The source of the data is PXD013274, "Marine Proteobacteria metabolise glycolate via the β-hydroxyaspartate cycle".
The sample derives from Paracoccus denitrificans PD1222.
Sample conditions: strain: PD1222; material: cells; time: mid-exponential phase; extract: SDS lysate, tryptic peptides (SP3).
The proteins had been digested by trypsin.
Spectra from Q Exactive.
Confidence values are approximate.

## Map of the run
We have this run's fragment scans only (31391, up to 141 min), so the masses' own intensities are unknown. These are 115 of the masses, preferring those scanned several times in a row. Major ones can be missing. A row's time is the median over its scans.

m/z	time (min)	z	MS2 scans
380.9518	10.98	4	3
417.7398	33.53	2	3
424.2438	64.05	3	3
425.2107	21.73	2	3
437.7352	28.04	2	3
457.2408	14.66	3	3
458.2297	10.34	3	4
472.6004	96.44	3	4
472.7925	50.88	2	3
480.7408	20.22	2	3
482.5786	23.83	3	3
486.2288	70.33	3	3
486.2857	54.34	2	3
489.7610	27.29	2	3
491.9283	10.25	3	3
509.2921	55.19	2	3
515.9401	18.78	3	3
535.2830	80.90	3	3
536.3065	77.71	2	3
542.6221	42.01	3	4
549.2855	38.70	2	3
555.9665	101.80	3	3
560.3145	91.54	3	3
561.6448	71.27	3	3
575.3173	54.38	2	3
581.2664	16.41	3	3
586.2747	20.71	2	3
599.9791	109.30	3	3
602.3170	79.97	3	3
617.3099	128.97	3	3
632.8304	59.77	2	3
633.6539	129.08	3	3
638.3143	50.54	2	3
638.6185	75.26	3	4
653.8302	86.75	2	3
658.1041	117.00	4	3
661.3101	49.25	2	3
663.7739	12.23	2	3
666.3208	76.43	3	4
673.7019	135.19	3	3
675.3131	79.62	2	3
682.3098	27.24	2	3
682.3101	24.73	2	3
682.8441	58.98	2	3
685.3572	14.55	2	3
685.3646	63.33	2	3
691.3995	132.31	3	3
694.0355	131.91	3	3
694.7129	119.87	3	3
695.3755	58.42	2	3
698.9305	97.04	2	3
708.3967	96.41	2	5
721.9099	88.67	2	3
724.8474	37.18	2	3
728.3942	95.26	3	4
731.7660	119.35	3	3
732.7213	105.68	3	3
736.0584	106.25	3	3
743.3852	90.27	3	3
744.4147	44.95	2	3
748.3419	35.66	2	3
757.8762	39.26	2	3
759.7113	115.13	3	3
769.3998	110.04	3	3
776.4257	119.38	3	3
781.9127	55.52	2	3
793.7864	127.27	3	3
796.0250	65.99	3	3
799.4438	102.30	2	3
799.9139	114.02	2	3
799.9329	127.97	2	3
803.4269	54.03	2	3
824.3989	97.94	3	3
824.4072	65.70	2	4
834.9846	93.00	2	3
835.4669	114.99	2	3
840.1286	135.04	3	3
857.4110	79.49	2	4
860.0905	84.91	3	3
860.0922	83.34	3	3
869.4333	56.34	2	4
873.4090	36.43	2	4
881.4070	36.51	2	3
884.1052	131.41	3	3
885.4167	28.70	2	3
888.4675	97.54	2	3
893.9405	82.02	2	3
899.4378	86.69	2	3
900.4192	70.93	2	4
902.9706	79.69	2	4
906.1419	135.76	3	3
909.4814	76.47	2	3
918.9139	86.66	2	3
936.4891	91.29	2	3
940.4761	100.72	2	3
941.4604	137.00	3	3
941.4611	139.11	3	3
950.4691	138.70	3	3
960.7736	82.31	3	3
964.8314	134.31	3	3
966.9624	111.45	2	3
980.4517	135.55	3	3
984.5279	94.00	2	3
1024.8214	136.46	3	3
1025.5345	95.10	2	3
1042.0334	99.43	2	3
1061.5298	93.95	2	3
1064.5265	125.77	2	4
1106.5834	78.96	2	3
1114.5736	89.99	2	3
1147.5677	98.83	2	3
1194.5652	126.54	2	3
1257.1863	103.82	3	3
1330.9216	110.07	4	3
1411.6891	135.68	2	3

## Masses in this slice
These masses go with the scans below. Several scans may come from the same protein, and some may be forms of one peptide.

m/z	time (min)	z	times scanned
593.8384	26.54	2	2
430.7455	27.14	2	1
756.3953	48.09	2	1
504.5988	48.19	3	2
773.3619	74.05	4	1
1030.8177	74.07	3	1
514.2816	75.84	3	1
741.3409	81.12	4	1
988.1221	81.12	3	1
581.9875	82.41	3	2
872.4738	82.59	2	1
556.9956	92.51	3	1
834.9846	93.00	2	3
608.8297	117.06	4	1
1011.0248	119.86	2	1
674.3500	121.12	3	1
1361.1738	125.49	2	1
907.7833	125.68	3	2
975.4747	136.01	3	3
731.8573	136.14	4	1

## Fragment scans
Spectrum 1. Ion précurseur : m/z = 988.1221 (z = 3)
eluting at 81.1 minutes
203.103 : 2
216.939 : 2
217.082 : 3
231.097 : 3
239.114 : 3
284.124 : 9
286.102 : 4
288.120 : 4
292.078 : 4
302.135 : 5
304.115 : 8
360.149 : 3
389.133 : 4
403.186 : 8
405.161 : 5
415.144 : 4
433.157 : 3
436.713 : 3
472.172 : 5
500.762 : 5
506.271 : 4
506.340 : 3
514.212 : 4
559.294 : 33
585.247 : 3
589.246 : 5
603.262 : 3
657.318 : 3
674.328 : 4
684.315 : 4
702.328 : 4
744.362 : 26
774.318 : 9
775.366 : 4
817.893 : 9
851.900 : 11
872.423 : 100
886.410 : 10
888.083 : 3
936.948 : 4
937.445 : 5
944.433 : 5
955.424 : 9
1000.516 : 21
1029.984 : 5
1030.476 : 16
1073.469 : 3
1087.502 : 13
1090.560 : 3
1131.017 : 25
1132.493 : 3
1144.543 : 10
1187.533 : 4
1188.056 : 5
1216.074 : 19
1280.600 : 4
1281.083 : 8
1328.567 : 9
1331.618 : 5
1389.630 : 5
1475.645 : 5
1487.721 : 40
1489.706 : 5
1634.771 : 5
Shortlist:
* VSDTEGLSDWTHFPC(cam)MVKPTDAQGQR: confident
Fragment assignments: internal-TE-CO 203.103, internal-DT 217.082, internal-TE 231.097, internal-TH 239.114, b3-H2O 284.124, internal-SDT-H2O 286.102, internal-TEG 288.120, internal-C(cam)M 292.078, b3 302.135, internal-SDT 304.115, internal-PC(cam)M 389.133, b4 403.186, internal-FPC(cam) 405.161, internal-SDTE 433.157, y8++ 436.713, y9++ 500.762, b5-H2O 514.212, y5 559.294, b6 589.246, y6 674.328, b7-H2O 684.315, b7 702.328, y13++ 744.362, y7 775.366, y14++ 817.893, y8 872.423, y15++ 886.410, y16++ 936.948, y16++ 13C 937.445, y9 1000.516, y17++ 1029.984, y18++ 1087.502, y19++ 1131.017, y21++ 1216.074, y22++ 1280.600, b12 1328.567, b13 1475.645, y13 1487.721, y14 1634.771

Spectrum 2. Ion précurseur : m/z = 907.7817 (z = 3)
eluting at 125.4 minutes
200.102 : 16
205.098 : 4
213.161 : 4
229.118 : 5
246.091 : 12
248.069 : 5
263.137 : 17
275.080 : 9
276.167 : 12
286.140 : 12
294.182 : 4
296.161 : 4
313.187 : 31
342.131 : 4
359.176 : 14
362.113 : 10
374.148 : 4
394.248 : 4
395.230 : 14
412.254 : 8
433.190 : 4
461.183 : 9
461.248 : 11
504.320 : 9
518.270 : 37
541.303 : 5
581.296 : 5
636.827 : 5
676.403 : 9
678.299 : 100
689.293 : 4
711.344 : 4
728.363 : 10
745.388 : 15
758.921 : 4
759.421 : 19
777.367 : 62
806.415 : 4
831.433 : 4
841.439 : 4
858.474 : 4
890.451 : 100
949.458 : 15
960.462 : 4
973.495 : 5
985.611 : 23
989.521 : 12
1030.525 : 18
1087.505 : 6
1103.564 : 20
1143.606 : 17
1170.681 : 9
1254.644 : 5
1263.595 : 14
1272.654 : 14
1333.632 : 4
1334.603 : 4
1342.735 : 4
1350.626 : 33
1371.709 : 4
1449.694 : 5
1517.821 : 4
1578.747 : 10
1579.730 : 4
Shortlist:
* QAIVEGFLDGIEVSC(cam)NVLVC(cam)GGQTR: confident
Fragment assignments: b2 200.102, internal-GF 205.098, internal-IV 213.161, internal-VE 229.118, internal-SC(cam) 248.069, internal-C(cam)N 275.080, y2 276.167, internal-VEG 286.140, b3-NH3 296.161, b3 313.187, internal-SC(cam)N 362.113, internal-C(cam)NV 374.148, b4-H2O 394.248, b4-NH3 395.230, b4 412.254, internal-VSC(cam)N 461.183, y4 461.248, y5 518.270, b5 541.303, b6-NH3 581.296, y6 678.299, b7-NH3 728.363, b7 745.388, y7 777.367, b8-NH3 841.439, b8 858.474, y8 890.451, b9 973.495, y9 989.521, b10 1030.525, y10 1103.564, b11 1143.606, b12-H2O 1254.644, y11 1263.595, b12 1272.654, y12 1350.626, b13 1371.709, y13 1449.694, y14 1578.747

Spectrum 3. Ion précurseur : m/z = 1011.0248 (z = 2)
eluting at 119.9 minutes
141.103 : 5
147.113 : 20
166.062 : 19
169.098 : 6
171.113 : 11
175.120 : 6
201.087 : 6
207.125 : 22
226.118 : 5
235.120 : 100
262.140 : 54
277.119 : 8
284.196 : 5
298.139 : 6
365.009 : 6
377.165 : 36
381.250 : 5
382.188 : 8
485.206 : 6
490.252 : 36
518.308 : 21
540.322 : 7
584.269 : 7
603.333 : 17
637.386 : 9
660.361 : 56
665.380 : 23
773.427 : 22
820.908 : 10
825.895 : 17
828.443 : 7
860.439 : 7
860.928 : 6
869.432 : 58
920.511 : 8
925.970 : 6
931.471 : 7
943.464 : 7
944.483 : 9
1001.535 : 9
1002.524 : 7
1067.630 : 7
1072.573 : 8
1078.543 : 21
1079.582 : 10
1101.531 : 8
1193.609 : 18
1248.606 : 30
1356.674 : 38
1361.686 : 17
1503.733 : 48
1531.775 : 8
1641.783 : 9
Shortlist:
* LGLPHFYDSAFIGLLDDK: confident
Fragment assignments: y1 147.113, b2 171.113, internal-PH-CO 207.125, internal-PH 235.120, y2 262.140, b3 284.196, y3 377.165, b4 381.250, internal-PHF 382.188, y4 490.252, b5 518.308, y5 603.333, a6 637.386, y6 660.361, b6 665.380, y7 773.427, y14++ 820.908, b7 828.443, y15-H2O++ 860.439, y15-NH3++ 860.928, y15++ 869.432, y8 920.511, y16++ 925.970, b8 943.464, prec-NH3++ 1002.524, b10 1101.531, y11 1193.609, b11 1248.606, y12 1356.674, b12 1361.686, y13 1503.733, b14 1531.775

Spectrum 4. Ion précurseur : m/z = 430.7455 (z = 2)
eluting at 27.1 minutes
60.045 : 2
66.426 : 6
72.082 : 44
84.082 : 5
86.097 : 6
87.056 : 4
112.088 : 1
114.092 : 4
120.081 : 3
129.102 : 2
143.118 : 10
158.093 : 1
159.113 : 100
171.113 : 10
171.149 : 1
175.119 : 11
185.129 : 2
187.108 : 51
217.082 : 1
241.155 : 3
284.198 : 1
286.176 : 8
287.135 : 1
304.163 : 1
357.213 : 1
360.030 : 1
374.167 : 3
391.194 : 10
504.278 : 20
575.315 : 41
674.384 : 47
Shortlist:
* SVVALSER: confident
Fragment assignments: a1 60.045, imm(V) 72.082, imm(L/I) 86.097, imm(R-NH3) 112.088, internal-VA-CO 143.118, y1-NH3 158.093, a2 159.113, internal-VA 171.113, y1 175.119, internal-AL 185.129, b2 187.108, internal-SE 217.082, internal-VAL 284.198, b3 286.176, y2-NH3 287.135, y2 304.163, b4 357.213, y3-NH3 374.167, y3 391.194, y4 504.278, y5 575.315, y6 674.384

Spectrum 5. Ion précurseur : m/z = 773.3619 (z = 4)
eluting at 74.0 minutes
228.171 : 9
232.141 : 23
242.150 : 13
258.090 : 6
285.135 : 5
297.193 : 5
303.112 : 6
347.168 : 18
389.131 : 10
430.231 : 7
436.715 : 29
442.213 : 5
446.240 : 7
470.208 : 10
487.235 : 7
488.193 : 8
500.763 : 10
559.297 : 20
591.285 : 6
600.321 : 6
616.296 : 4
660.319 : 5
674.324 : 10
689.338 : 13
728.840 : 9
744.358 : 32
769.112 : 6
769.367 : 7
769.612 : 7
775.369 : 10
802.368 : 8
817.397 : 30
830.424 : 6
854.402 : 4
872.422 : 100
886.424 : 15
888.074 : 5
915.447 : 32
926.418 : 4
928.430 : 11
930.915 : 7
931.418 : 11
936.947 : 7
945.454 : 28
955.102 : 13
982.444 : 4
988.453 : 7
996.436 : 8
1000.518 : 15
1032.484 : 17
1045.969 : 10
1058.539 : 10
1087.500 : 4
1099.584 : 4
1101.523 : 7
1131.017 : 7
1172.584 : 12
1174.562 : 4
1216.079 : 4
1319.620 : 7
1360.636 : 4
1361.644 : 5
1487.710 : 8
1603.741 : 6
Compared with scan 1, this peptide measures about 128.07 Da heavier. Recurring here: that scan's y9++, y13, y13++, y15++, y16++, y18++, y19++ and y21++. Shifted by that mass: that scan's b13 to 1603.741 (b14 here).
Shortlist:
* KVSDTEGLSDWTHFPC(cam)MVKPTDAQGQR: fairly confident
Fragment assignments: b2 228.171, internal-PC(cam) 258.090, internal-HF 285.135, b3-H2O 297.193, internal-PC(cam)M 389.131, b4 430.231, y8++ 436.715, y9++ 500.763, y5 559.297, y15+++ 591.285, internal-PC(cam)MVK 616.296, b6 660.319, y6 674.324, b13++ 728.840, y13++ 744.358, prec-NH3++++ 769.112, prec-NH3++++ 13C 769.367, prec-NH3++++ 13C2 769.612, y7 775.369, b14++ 802.368, b8 830.424, y8 872.422, y15++ 886.424, y16-NH3++ 928.430, b16++ 930.915, b16++ 13C 931.418, y16++ 936.947, y25+++ 955.102, b17++ 996.436, y9 1000.518, b10 1032.484, b18++ 1045.969, y18++ 1087.500, y10 1099.584, y19++ 1131.017, y21++ 1216.079, b12 1319.620, y13 1487.710, b14 1603.741

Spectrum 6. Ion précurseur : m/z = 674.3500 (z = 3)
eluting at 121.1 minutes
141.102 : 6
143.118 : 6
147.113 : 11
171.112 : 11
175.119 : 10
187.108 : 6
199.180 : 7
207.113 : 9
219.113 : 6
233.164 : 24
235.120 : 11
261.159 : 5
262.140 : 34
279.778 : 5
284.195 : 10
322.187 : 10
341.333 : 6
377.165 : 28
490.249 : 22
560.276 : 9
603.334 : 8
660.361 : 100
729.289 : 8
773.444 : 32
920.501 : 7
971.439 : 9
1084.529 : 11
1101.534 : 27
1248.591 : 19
The same neutral mass as scan 3, in a different charge state. Recurring here: that scan's y1, y2, y3, y4, y5, y6, y7 and y8.
Shortlist:
* LGLPHFYDSAFIGLLDDK: confident
Fragment assignments: a2 143.118, y1 147.113, b2 171.112, internal-AF 219.113, internal-FI-CO 233.164, internal-PH 235.120, internal-FI 261.159, y2 262.140, b3 284.195, y3 377.165, y4 490.249, y5 603.334, y6 660.361, y7 773.444, y8 920.501, b10 1101.534, b11 1248.591

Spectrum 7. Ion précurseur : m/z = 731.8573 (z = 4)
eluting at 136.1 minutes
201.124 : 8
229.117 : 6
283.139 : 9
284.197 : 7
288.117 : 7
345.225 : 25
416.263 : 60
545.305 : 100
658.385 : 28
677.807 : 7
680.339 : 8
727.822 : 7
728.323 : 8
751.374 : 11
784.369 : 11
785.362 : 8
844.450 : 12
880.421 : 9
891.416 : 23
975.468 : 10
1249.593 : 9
Shortlist:
* GEPGQAFC(cam)DVVEHVDIVDLDALEAVAR: tentative
Fragment assignments: internal-VE-CO 201.124, internal-VE 229.117, internal-PGQ 283.139, y3 345.225, y4 416.263, y5 545.305, y6 658.385, y8 844.450

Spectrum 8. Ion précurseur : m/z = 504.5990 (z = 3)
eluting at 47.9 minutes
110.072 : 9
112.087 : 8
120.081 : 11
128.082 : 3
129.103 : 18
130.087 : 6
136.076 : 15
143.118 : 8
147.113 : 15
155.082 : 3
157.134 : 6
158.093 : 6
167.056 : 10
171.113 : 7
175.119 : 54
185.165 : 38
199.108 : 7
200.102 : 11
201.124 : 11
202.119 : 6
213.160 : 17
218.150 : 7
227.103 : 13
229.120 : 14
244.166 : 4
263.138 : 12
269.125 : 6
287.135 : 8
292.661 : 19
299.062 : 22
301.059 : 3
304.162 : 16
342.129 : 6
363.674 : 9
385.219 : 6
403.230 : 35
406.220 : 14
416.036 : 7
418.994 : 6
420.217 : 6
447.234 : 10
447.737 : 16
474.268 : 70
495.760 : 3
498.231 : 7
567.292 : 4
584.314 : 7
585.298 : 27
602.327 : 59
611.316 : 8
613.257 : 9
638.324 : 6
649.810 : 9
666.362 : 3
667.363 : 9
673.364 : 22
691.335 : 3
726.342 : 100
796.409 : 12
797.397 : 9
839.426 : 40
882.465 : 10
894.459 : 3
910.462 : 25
Shortlist:
* IDRPEDLAQAVER: confident
Fragment assignments: imm(R-NH3) 112.087, internal-AV-CO 143.118, y1-NH3 158.093, internal-AV 171.113, y1 175.119, internal-PE-CO 199.108, internal-AQ 200.102, a2 201.124, y3++ 202.119, internal-PE 227.103, b2 229.120, y2-NH3 287.135, y5-H2O++ 292.661, y2 304.162, internal-PED 342.129, b6++ 363.674, b3 385.219, y3 403.230, b7++ 420.217, y4 474.268, internal-DRPE 498.231, y5-H2O 584.314, y5-NH3 585.298, y5 602.327, b5 611.316, y6 673.364, y12-NH3++ 691.335, b6 726.342, b7 839.426, a8 882.465, b8 910.462

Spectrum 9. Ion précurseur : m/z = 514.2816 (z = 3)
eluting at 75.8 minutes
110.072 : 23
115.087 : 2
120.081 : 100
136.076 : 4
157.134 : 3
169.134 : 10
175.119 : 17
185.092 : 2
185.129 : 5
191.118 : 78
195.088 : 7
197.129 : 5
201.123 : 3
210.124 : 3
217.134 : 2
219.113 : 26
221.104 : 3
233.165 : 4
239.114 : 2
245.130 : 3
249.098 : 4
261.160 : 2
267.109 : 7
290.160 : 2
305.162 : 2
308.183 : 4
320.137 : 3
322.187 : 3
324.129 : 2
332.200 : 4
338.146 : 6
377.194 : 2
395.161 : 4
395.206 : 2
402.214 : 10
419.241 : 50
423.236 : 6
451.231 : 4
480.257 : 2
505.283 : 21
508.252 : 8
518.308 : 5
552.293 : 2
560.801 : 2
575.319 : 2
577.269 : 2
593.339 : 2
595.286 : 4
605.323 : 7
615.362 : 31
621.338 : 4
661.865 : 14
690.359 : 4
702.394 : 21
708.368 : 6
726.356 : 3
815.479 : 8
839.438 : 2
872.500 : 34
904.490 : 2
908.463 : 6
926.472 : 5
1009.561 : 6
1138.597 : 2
Shortlist:
* AFLAEHGLSPVPFR: confident
Fragment assignments: imm(H) 110.072, imm(F) 120.081, internal-LA-CO 157.134, internal-PV-CO 169.134, y1 175.119, internal-SP 185.092, internal-LA 185.129, a2 191.118, internal-HG 195.088, internal-PV 197.129, internal-LS 201.123, y3++ 210.124, internal-PF-CO 217.134, b2 219.113, internal-FL-CO 233.165, internal-EH-CO 239.114, internal-PF 245.130, internal-EH-H2O 249.098, internal-FL 261.160, internal-EH 267.109, y2-NH3 305.162, y5++ 308.183, internal-AEH-H2O 320.137, y2 322.187, internal-EHG 324.129, b3 332.200, internal-AEH 338.146, internal-HGLS 395.206, y3-NH3 402.214, y3 419.241, internal-LAEH 451.231, y9++ 505.283, y4 518.308, y10-H2O++ 560.801, y11++ 605.323, y5 615.362, y12++ 661.865, y6 702.394, b7 726.356, y7 815.479, b8 839.438, y8 872.500, b9-H2O 908.463, b9 926.472, y9 1009.561, y10 1138.597

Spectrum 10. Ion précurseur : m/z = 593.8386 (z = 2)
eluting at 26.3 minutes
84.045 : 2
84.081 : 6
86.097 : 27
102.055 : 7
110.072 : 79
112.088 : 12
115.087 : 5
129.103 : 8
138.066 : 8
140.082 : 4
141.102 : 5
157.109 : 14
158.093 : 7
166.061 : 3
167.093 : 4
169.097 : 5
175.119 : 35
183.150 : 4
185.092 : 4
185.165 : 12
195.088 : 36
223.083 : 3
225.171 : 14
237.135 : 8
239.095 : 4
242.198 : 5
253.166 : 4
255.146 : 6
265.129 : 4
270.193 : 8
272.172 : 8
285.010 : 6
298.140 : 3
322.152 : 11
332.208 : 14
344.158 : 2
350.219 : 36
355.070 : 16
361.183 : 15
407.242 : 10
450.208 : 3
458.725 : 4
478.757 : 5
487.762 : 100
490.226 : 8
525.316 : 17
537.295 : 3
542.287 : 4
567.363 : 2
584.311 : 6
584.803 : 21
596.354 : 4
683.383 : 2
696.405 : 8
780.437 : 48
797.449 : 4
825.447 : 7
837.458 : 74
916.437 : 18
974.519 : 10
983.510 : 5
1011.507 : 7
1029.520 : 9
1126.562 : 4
Shortlist:
* LVHGPSAPGVPR: confident
Fragment assignments: imm(L/I) 86.097, imm(H) 110.072, imm(R-NH3) 112.088, internal-AP-CO 141.102, y1-H2O 157.109, y1-NH3 158.093, internal-HG-CO 167.093, internal-AP 169.097, y1 175.119, internal-PS 185.092, a2 185.165, internal-HG 195.088, internal-VH 237.135, y2-NH3 255.146, y2 272.172, b3-H2O 332.208, b3 350.219, b4 407.242, y10-H2O++ 478.757, y10++ 487.762, y5 525.316, y11++ 537.295, y6 596.354, y7 683.383, y8 780.437, y9 837.458, y10 974.519
Apparently also in the isolation window: RLPSIEEGER (2+, m/z 593.32): b2 270.193, y3 361.183, y4 490.226, b5 567.363, b6 696.405, b7 825.447, y8 916.437, b9 1011.507, y9 1029.520

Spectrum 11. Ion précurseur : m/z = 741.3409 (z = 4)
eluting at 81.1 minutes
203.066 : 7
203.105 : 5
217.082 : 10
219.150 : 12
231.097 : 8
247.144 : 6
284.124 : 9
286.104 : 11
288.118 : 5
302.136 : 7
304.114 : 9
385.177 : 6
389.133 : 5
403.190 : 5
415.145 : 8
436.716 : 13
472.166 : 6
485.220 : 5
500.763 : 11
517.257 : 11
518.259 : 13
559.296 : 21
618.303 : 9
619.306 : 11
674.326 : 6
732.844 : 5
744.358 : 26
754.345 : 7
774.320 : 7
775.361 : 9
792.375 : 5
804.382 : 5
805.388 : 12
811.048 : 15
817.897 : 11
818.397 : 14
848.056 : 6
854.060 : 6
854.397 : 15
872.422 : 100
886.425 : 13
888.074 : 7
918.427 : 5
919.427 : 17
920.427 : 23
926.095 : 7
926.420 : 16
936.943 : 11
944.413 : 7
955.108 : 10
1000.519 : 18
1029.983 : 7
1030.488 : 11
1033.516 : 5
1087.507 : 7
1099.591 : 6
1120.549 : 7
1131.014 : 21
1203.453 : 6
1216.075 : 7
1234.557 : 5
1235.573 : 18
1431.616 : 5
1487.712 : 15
Same neutral mass as scan 1, in a different charge state and at about the same time. The peaks in common include scan 1's y13++, y14++, y15++, y16++, y17++, y18++, y19++ and y21++.
Shortlist:
* VSDTEGLSDWTHFPC(cam)MVKPTDAQGQR: confident
Fragment assignments: internal-SD 203.066, internal-TE-CO 203.105, internal-DT 217.082, internal-TE 231.097, b3-H2O 284.124, internal-SDT-H2O 286.104, internal-TEG 288.118, b3 302.136, internal-SDT 304.114, b4-H2O 385.177, internal-PC(cam)M 389.133, b4 403.190, y8++ 436.716, y9++ 500.763, y5 559.296, y6 674.326, y13++ 744.358, y19+++ 754.345, y7 775.361, y21+++ 811.048, y14++ 817.897, y14++ 13C 818.397, y22+++ 854.060, y8-H2O 854.397, y8 872.422, y15++ 886.425, y24+++ 926.095, y16++ 936.943, y25+++ 955.108, y9 1000.519, y17++ 1029.983, y17++ 13C 1030.488, y18++ 1087.507, y10 1099.591, y19++ 1131.014, y21++ 1216.075, y13 1487.712
Apparently also in the isolation window: VFDSLNWTPNMR (2+, m/z 740.35): b2 247.144, y4 517.257, y5 618.303, y6 804.382, y7 918.427

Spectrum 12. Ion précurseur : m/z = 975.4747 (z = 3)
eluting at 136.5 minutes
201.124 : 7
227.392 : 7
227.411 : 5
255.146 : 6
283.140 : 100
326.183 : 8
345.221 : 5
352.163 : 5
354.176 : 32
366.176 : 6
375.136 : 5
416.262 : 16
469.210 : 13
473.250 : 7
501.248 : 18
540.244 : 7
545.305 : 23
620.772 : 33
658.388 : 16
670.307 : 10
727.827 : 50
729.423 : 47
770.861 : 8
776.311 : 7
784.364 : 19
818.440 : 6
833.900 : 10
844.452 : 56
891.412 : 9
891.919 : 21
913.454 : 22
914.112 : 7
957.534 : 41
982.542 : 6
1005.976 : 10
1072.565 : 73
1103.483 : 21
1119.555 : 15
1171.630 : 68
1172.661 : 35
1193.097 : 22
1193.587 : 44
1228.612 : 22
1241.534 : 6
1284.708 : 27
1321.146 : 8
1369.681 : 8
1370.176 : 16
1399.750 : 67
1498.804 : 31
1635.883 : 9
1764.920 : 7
Shortlist:
* GEPGQAFC(cam)DVVEHVDIVDLDALEAVAR: confident
Fragment assignments: internal-PGQ 283.140, y3 345.221, internal-HVD 352.163, internal-PGQA 354.176, internal-VEH 366.176, internal-C(cam)DV 375.136, y4 416.262, b5 469.210, internal-PGQAF 501.248, b6 540.244, y5 545.305, y6 658.388, y7 729.423, y15++ 818.440, y8 844.452, y25+++ 913.454, y9 957.534, y10 1072.565, y20++ 1119.555, y11 1171.630, y21++ 1193.097, y22++ 1228.612, y12 1284.708, y24++ 1321.146, y25++ 1369.681, y25++ 13C 1370.176, y13 1399.750, y14 1498.804, y15 1635.883, y16 1764.920

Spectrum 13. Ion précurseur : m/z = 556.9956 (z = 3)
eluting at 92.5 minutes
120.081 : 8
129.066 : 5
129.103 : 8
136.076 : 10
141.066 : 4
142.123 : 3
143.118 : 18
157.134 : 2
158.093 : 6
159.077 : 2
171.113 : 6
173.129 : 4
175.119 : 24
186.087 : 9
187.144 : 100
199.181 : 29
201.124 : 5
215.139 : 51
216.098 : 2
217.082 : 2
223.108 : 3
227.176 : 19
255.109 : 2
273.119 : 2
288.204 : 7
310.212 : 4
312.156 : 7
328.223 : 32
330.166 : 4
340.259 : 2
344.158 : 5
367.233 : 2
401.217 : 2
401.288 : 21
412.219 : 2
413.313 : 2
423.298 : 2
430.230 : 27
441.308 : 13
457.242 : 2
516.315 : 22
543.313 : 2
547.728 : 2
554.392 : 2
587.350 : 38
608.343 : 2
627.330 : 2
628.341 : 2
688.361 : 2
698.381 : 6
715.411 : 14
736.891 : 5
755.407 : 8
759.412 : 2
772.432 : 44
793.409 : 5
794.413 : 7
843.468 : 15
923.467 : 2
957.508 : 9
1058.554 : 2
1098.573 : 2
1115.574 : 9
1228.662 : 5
Shortlist:
* TILILGTNAGQADLIR: confident
Fragment assignments: internal-AG 129.066, internal-GT-H2O 141.066, internal-LG-CO 143.118, y1-NH3 158.093, internal-GT 159.077, internal-LG 171.113, y1 175.119, internal-NA 186.087, a2 187.144, internal-IL-CO 199.181, b2 215.139, internal-TN 216.098, internal-IL 227.176, internal-GTN-H2O 255.109, internal-GTN 273.119, y2 288.204, b3-H2O 310.212, b3 328.223, internal-ILI 340.259, internal-GTNA 344.158, y3 401.288, a4 413.313, b4-H2O 423.298, b4 441.308, y4 516.315, b5 554.392, y5 587.350, y6-NH3 698.381, y6 715.411, y7-NH3 755.407, y7 772.432, y8 843.468, y9 957.508, y10 1058.554, y11 1115.574, y12 1228.662

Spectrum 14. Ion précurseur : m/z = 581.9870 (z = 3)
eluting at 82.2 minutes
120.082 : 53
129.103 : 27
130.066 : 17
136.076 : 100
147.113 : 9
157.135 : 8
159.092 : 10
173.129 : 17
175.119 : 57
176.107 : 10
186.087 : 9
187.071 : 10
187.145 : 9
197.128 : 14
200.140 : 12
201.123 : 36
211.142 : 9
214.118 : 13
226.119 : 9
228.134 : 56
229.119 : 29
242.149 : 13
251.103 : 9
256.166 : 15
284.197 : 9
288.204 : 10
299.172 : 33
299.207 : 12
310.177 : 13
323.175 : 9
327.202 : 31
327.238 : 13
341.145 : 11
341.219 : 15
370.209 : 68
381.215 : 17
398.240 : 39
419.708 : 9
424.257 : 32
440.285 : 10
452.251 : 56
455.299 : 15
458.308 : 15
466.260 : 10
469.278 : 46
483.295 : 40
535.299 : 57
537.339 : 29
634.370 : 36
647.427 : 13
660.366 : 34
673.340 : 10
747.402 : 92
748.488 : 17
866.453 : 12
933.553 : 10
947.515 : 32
Shortlist:
* HAVNLVYSISSDVAIR: confident
Fragment assignments: imm(Y) 136.076, y1 175.119, internal-VAI 284.197, y2 288.204, internal-VNL 327.202, internal-AVNL 398.240, y4 458.308, b5 535.299, b6 634.370, y6 660.366, y7 747.402, b8-H2O 866.453, y9 947.515

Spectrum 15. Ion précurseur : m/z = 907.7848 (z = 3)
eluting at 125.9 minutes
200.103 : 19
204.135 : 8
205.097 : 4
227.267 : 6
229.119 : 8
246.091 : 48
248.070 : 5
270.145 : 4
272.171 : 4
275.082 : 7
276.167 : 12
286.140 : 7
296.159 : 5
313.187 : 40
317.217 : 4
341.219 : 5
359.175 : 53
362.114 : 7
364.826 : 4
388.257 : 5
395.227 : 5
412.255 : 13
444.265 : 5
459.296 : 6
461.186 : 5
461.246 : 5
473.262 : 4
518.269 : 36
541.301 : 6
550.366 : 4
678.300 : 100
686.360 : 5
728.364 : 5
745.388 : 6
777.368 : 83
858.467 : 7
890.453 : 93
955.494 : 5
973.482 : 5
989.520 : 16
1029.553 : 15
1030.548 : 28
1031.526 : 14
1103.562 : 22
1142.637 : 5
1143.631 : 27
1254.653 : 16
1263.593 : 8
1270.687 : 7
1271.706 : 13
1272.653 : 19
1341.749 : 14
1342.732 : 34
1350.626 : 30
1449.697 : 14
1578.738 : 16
The same precursor as scan 2. Shared peaks include that scan's y7, y8, y9, y10, y11, y12, y13 and y14.
Shortlist:
* QAIVEGFLDGIEVSC(cam)NVLVC(cam)GGQTR: confident
Fragment assignments: b2 200.103, internal-GF 205.097, internal-VE 229.119, internal-SC(cam) 248.070, internal-C(cam)N 275.082, y2 276.167, internal-VEG 286.140, b3-NH3 296.159, b3 313.187, internal-SC(cam)N 362.114, b4-NH3 395.227, b4 412.255, y4 461.246, y5 518.269, b5 541.301, y6 678.300, b7-NH3 728.364, b7 745.388, y7 777.368, b8 858.467, y8 890.453, b9-H2O 955.494, y9 989.520, y10 1103.562, y11 1263.593, b12 1272.653, y12 1350.626, y13 1449.697, y14 1578.738

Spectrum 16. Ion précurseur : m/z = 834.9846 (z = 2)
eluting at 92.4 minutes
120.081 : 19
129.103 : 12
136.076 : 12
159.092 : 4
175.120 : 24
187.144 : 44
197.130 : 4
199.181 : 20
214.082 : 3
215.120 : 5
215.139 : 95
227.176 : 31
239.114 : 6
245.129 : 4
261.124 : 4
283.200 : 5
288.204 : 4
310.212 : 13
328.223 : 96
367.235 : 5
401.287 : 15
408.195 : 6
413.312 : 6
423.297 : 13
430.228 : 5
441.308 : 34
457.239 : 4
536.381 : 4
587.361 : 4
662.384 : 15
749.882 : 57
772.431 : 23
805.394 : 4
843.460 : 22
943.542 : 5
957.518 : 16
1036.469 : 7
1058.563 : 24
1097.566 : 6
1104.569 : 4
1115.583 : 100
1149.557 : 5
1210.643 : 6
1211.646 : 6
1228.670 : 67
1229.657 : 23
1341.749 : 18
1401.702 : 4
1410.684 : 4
The same neutral mass as scan 13, at another charge and at about the same time. Recurring here: that scan's y1, y2, y3, y7, y9, y10, y11 and y12.
Shortlist:
* TILILGTNAGQADLIR: confident
Fragment assignments: y1 175.120, a2 187.144, b2-H2O 197.130, internal-IL-CO 199.181, b2 215.139, internal-IL 227.176, y2 288.204, b3-H2O 310.212, b3 328.223, y3 401.287, a4 413.312, b4-H2O 423.297, b4 441.308, b5-H2O 536.381, y7 772.431, y9 957.518, y10 1058.563, y11-H2O 1097.566, y11 1115.583, y12-H2O 1210.643, y12-NH3 1211.646, y12 1228.670, y13 1341.749

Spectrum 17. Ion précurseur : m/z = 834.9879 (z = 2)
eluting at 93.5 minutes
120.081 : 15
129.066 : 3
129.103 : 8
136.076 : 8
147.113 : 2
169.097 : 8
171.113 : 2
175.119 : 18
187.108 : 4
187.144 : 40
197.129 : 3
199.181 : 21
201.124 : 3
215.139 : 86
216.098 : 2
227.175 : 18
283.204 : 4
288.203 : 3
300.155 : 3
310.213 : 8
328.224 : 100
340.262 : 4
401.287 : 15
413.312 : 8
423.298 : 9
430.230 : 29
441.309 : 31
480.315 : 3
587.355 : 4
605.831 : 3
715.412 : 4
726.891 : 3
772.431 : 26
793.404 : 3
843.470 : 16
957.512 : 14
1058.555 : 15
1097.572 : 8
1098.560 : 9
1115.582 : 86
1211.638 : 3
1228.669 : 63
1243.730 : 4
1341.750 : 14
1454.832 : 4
The same neutral mass as scan 13, in a different charge state. The peaks in common include scan 13's y5, y6, y7, y8, y9, y10, y11 and y12.
Shortlist:
* TILILGTNAGQADLIR: confident
Fragment assignments: internal-AG 129.066, internal-LG 171.113, y1 175.119, a2 187.144, b2-H2O 197.129, internal-IL-CO 199.181, b2 215.139, internal-TN 216.098, internal-IL 227.175, y2 288.203, internal-ADL 300.155, b3-H2O 310.213, b3 328.224, internal-ILI 340.262, y3 401.287, a4 413.312, b4-H2O 423.298, b4 441.309, y5 587.355, y12-H2O++ 605.831, y6 715.412, y7 772.431, y8 843.470, y9 957.512, y10 1058.555, y11-H2O 1097.572, y11-NH3 1098.560, y11 1115.582, y12-NH3 1211.638, y12 1228.669, y13 1341.750, y14 1454.832

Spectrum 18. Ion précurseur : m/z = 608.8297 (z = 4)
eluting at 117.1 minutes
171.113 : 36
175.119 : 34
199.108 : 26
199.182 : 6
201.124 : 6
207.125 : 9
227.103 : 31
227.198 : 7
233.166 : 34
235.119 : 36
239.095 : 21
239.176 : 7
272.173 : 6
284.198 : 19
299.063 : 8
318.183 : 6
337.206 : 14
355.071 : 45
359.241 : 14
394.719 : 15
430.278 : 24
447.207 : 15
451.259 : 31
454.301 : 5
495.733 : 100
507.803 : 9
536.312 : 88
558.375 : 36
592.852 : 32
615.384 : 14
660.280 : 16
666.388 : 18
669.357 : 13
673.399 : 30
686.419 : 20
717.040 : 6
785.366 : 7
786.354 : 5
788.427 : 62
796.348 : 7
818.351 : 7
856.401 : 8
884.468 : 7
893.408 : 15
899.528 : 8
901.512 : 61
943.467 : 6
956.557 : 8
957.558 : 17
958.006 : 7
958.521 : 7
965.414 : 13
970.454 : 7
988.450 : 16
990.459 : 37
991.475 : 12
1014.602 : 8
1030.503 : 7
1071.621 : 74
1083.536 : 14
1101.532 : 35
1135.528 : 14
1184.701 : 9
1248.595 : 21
Relative to scan 3, this peptide measures about 411.25 Da heavier. The peaks in common include scan 3's b2, b3, b8, b10 and b11. Shifted by that mass: that scan's y1 to 558.375 (y5 here), y2 to 673.399 (y6 here), y3 to 788.427 (y7 here), y4 to 901.512 (y8 here), y5 to 1014.602 (y9 here).
Shortlist:
* LGLPHFYDSAFIGLLDDKAALR: confident
Fragment assignments: b2 171.113, y1 175.119, y4-NH3++ 207.125, internal-PH 235.119, b3 284.198, internal-FIG 318.183, y6++ 337.206, y3 359.241, y7++ 394.719, y4 430.278, y8++ 451.259, y9++ 507.803, y10++ 536.312, y5 558.375, y11++ 592.852, internal-PHFYD 660.280, y12++ 666.388, y6 673.399, y19+++ 717.040, y7 788.427, y16++ 884.468, y8 901.512, b8 943.467, y17++ 958.006, y9 1014.602, b9 1030.503, y10 1071.621, b10-H2O 1083.536, b10 1101.532, y11 1184.701, b11 1248.595

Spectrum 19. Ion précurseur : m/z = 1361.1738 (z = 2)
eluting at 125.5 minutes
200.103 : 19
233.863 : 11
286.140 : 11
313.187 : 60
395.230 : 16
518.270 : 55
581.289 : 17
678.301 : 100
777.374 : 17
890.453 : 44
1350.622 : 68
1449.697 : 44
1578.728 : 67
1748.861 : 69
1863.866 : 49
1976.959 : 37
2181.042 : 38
Same neutral mass as scan 15, in a different charge state and at about the same time. Shared peaks include scan 15's b3, y5, y6, y7, y8, y12, y13 and y14.
Shortlist:
* QAIVEGFLDGIEVSC(cam)NVLVC(cam)GGQTR: confident
Fragment assignments: b2 200.103, internal-VEG 286.140, b3 313.187, b4-NH3 395.230, y5 518.270, b6-NH3 581.289, y6 678.301, y7 777.374, y8 890.453, y12 1350.622, y13 1449.697, y14 1578.728, y16 1748.861, y17 1863.866, y18 1976.959, y20 2181.042

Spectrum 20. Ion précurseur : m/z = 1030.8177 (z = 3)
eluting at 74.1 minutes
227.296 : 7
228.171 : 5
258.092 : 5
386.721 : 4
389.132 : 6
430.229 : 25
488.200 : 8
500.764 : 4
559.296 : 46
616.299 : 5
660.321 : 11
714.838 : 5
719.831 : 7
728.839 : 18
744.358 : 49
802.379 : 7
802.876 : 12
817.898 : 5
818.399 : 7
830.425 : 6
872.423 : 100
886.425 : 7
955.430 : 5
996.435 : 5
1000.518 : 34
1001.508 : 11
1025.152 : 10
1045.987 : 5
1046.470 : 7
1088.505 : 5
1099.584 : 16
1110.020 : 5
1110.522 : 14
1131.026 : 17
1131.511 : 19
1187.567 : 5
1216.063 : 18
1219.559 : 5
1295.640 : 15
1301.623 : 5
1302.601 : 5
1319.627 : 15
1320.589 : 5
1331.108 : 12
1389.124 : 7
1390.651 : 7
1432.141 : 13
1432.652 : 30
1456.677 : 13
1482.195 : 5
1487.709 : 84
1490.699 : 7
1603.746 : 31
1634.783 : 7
The same neutral mass as scan 5, in a different charge state and at about the same time. Shared peaks include scan 5's y9, y9++, y10, y13, y13++, y15++, y19++ and y21++.
Shortlist:
* KVSDTEGLSDWTHFPC(cam)MVKPTDAQGQR: confident
Fragment assignments: b2 228.171, internal-PC(cam) 258.092, internal-PC(cam)M 389.132, b4 430.229, internal-PC(cam)MV 488.200, y9++ 500.764, y5 559.296, internal-PC(cam)MVK 616.299, b6 660.321, b13-H2O++ 719.831, b13++ 728.839, y13++ 744.358, b14++ 802.379, b14++ 13C 802.876, y14++ 817.898, y14++ 13C 818.399, b8 830.425, y8 872.423, y15++ 886.425, b17++ 996.435, y9 1000.518, prec-NH3+++ 1025.152, y10 1099.584, b19++ 1110.020, y19++ 1131.026, y20++ 1187.567, y21++ 1216.063, b12-NH3 1302.601, b12 1319.627, y23++ 1331.108, y12 1390.651, y25++ 1432.141, y25++ 13C 1432.652, b13 1456.677, y13 1487.709, b14 1603.746, y14 1634.783

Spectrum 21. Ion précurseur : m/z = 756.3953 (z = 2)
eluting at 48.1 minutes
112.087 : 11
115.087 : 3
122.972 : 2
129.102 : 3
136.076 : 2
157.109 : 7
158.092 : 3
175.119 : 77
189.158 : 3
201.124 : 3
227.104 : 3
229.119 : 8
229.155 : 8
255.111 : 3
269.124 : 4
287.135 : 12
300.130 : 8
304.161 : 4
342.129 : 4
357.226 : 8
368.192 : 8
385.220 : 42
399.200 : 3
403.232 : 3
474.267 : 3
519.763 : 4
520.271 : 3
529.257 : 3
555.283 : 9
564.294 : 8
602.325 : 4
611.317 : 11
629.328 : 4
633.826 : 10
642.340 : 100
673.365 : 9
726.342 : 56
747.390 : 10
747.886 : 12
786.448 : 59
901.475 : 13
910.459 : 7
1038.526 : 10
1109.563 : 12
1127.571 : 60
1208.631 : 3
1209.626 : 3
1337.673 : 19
Same neutral mass as scan 8, at another charge and at about the same time. Shared peaks include that scan's b6, b8, y1, y2, y3, y4, y5 and y6.
Shortlist:
* IDRPEDLAQAVER: confident
Fragment assignments: imm(R-NH3) 112.087, y1-H2O 157.109, y1-NH3 158.092, y1 175.119, a2 201.124, internal-PE 227.104, b2 229.119, y2-NH3 287.135, y2 304.161, internal-PED 342.129, a3 357.226, b3-NH3 368.192, b3 385.220, y3 403.232, y4 474.267, b9++ 519.763, b10++ 555.283, y10++ 564.294, y5 602.325, b5 611.317, y11-NH3++ 633.826, y11++ 642.340, y6 673.365, b6 726.342, prec-H2O++ 747.390, prec-NH3++ 747.886, y7 786.448, y8 901.475, b8 910.459, b9 1038.526, b10 1109.563, y10 1127.571, b11 1208.631, b11 13C 1209.626, b12 1337.673

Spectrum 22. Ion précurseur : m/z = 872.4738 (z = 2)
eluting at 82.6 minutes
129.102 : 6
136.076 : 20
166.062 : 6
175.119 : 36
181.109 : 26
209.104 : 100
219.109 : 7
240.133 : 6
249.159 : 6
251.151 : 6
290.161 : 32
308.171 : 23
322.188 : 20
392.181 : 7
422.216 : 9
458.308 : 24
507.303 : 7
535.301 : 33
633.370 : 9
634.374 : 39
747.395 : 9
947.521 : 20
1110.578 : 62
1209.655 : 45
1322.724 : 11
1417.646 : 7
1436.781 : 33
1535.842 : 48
Same neutral mass as scan 14, in a different charge state and at about the same time. Shared peaks include scan 14's b5, b6, y1, y4, y7 and y9.
Shortlist:
* HAVNLVYSISSDVAIR: confident
Fragment assignments: imm(Y) 136.076, y1 175.119, a2 181.109, b2 209.104, b3-H2O 290.161, b3 308.171, b4 422.216, y4 458.308, a5 507.303, b5 535.301, b6 634.374, y7 747.395, y9 947.521, y10 1110.578, y11 1209.655, y12 1322.724, y13 1436.781, y14 1535.842

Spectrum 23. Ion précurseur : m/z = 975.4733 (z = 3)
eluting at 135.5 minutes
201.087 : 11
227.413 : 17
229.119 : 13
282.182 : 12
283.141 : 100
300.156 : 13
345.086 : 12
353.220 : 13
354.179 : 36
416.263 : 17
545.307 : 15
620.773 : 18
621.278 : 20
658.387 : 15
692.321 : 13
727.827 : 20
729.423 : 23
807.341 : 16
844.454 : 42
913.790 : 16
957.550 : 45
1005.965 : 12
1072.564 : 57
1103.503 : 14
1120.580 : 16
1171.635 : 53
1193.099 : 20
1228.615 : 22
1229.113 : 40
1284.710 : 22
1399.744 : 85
The same precursor as scan 12. The peaks in common include that scan's y8, y9, y10, y11, y12, y13, y21++ and y22++.
Shortlist:
* GEPGQAFC(cam)DVVEHVDIVDLDALEAVAR: fairly confident
Fragment assignments: internal-EA 201.087, internal-VE 229.119, internal-PGQ 283.141, internal-LDA 300.156, internal-PGQA 354.179, y4 416.263, y5 545.307, y6 658.387, y7 729.423, y8 844.454, y9 957.550, y10 1072.564, y11 1171.635, y21++ 1193.099, y22++ 1228.615, y22++ 13C 1229.113, y12 1284.710, y13 1399.744

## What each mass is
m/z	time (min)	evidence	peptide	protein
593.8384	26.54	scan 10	LVHGPSAPGVPR	ATP-dependent carboxylate-amine ligase domain protein, ATP-grasp (A1B7X8)
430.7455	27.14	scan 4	SVVALSER	ATP-dependent carboxylate-amine ligase domain protein, ATP-grasp (A1B7X8)
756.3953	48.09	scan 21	IDRPEDLAQAVER	ATP-dependent carboxylate-amine ligase domain protein, ATP-grasp (A1B7X8)
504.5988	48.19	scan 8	IDRPEDLAQAVER	ATP-dependent carboxylate-amine ligase domain protein, ATP-grasp (A1B7X8)
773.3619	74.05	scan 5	KVSDTEGLSDWTHFPC(cam)MVKPTDAQGQR	ATP-dependent carboxylate-amine ligase domain protein, ATP-grasp (A1B7X8)
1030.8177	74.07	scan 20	KVSDTEGLSDWTHFPC(cam)MVKPTDAQGQR	ATP-dependent carboxylate-amine ligase domain protein, ATP-grasp (A1B7X8)
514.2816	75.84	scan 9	AFLAEHGLSPVPFR	ATP-dependent carboxylate-amine ligase domain protein, ATP-grasp (A1B7X8)
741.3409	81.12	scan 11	VSDTEGLSDWTHFPC(cam)MVKPTDAQGQR	ATP-dependent carboxylate-amine ligase domain protein, ATP-grasp (A1B7X8)
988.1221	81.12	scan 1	VSDTEGLSDWTHFPC(cam)MVKPTDAQGQR	ATP-dependent carboxylate-amine ligase domain protein, ATP-grasp (A1B7X8)
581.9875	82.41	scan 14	HAVNLVYSISSDVAIR	ATP-dependent carboxylate-amine ligase domain protein, ATP-grasp (A1B7X8)
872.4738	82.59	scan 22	HAVNLVYSISSDVAIR	ATP-dependent carboxylate-amine ligase domain protein, ATP-grasp (A1B7X8)
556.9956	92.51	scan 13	TILILGTNAGQADLIR	ATP-dependent carboxylate-amine ligase domain protein, ATP-grasp (A1B7X8)
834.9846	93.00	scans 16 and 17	TILILGTNAGQADLIR	ATP-dependent carboxylate-amine ligase domain protein, ATP-grasp (A1B7X8)
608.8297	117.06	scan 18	LGLPHFYDSAFIGLLDDKAALR	ATP-dependent carboxylate-amine ligase domain protein, ATP-grasp (A1B7X8)
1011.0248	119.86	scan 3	LGLPHFYDSAFIGLLDDK	ATP-dependent carboxylate-amine ligase domain protein, ATP-grasp (A1B7X8)
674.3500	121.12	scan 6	LGLPHFYDSAFIGLLDDK	ATP-dependent carboxylate-amine ligase domain protein, ATP-grasp (A1B7X8)
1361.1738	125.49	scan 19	QAIVEGFLDGIEVSC(cam)NVLVC(cam)GGQTR	ATP-dependent carboxylate-amine ligase domain protein, ATP-grasp (A1B7X8)
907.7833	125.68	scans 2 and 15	QAIVEGFLDGIEVSC(cam)NVLVC(cam)GGQTR	ATP-dependent carboxylate-amine ligase domain protein, ATP-grasp (A1B7X8)
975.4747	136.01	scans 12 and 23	GEPGQAFC(cam)DVVEHVDIVDLDALEAVAR	ATP-dependent carboxylate-amine ligase domain protein, ATP-grasp (A1B7X8)
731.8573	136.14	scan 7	GEPGQAFC(cam)DVVEHVDIVDLDALEAVAR (uncertain)	ATP-dependent carboxylate-amine ligase domain protein, ATP-grasp (A1B7X8), if the peptide is right

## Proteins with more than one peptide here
- Scans 1, 2, 3, 4, 5, 6, 8, 9, 10, 11, 12, 13, 14, 15, 16, 17, 18, 19, 20, 21, 22 and 23: 12 peptides of ATP-dependent carboxylate-amine ligase domain protein, ATP-grasp (Pden_3552, A1B7X8). These scans cover residues 4-19, 36-62, 64-150, 155-167, 176-200 and 208-219 of its 373 residues. Scan 7 may belong here too.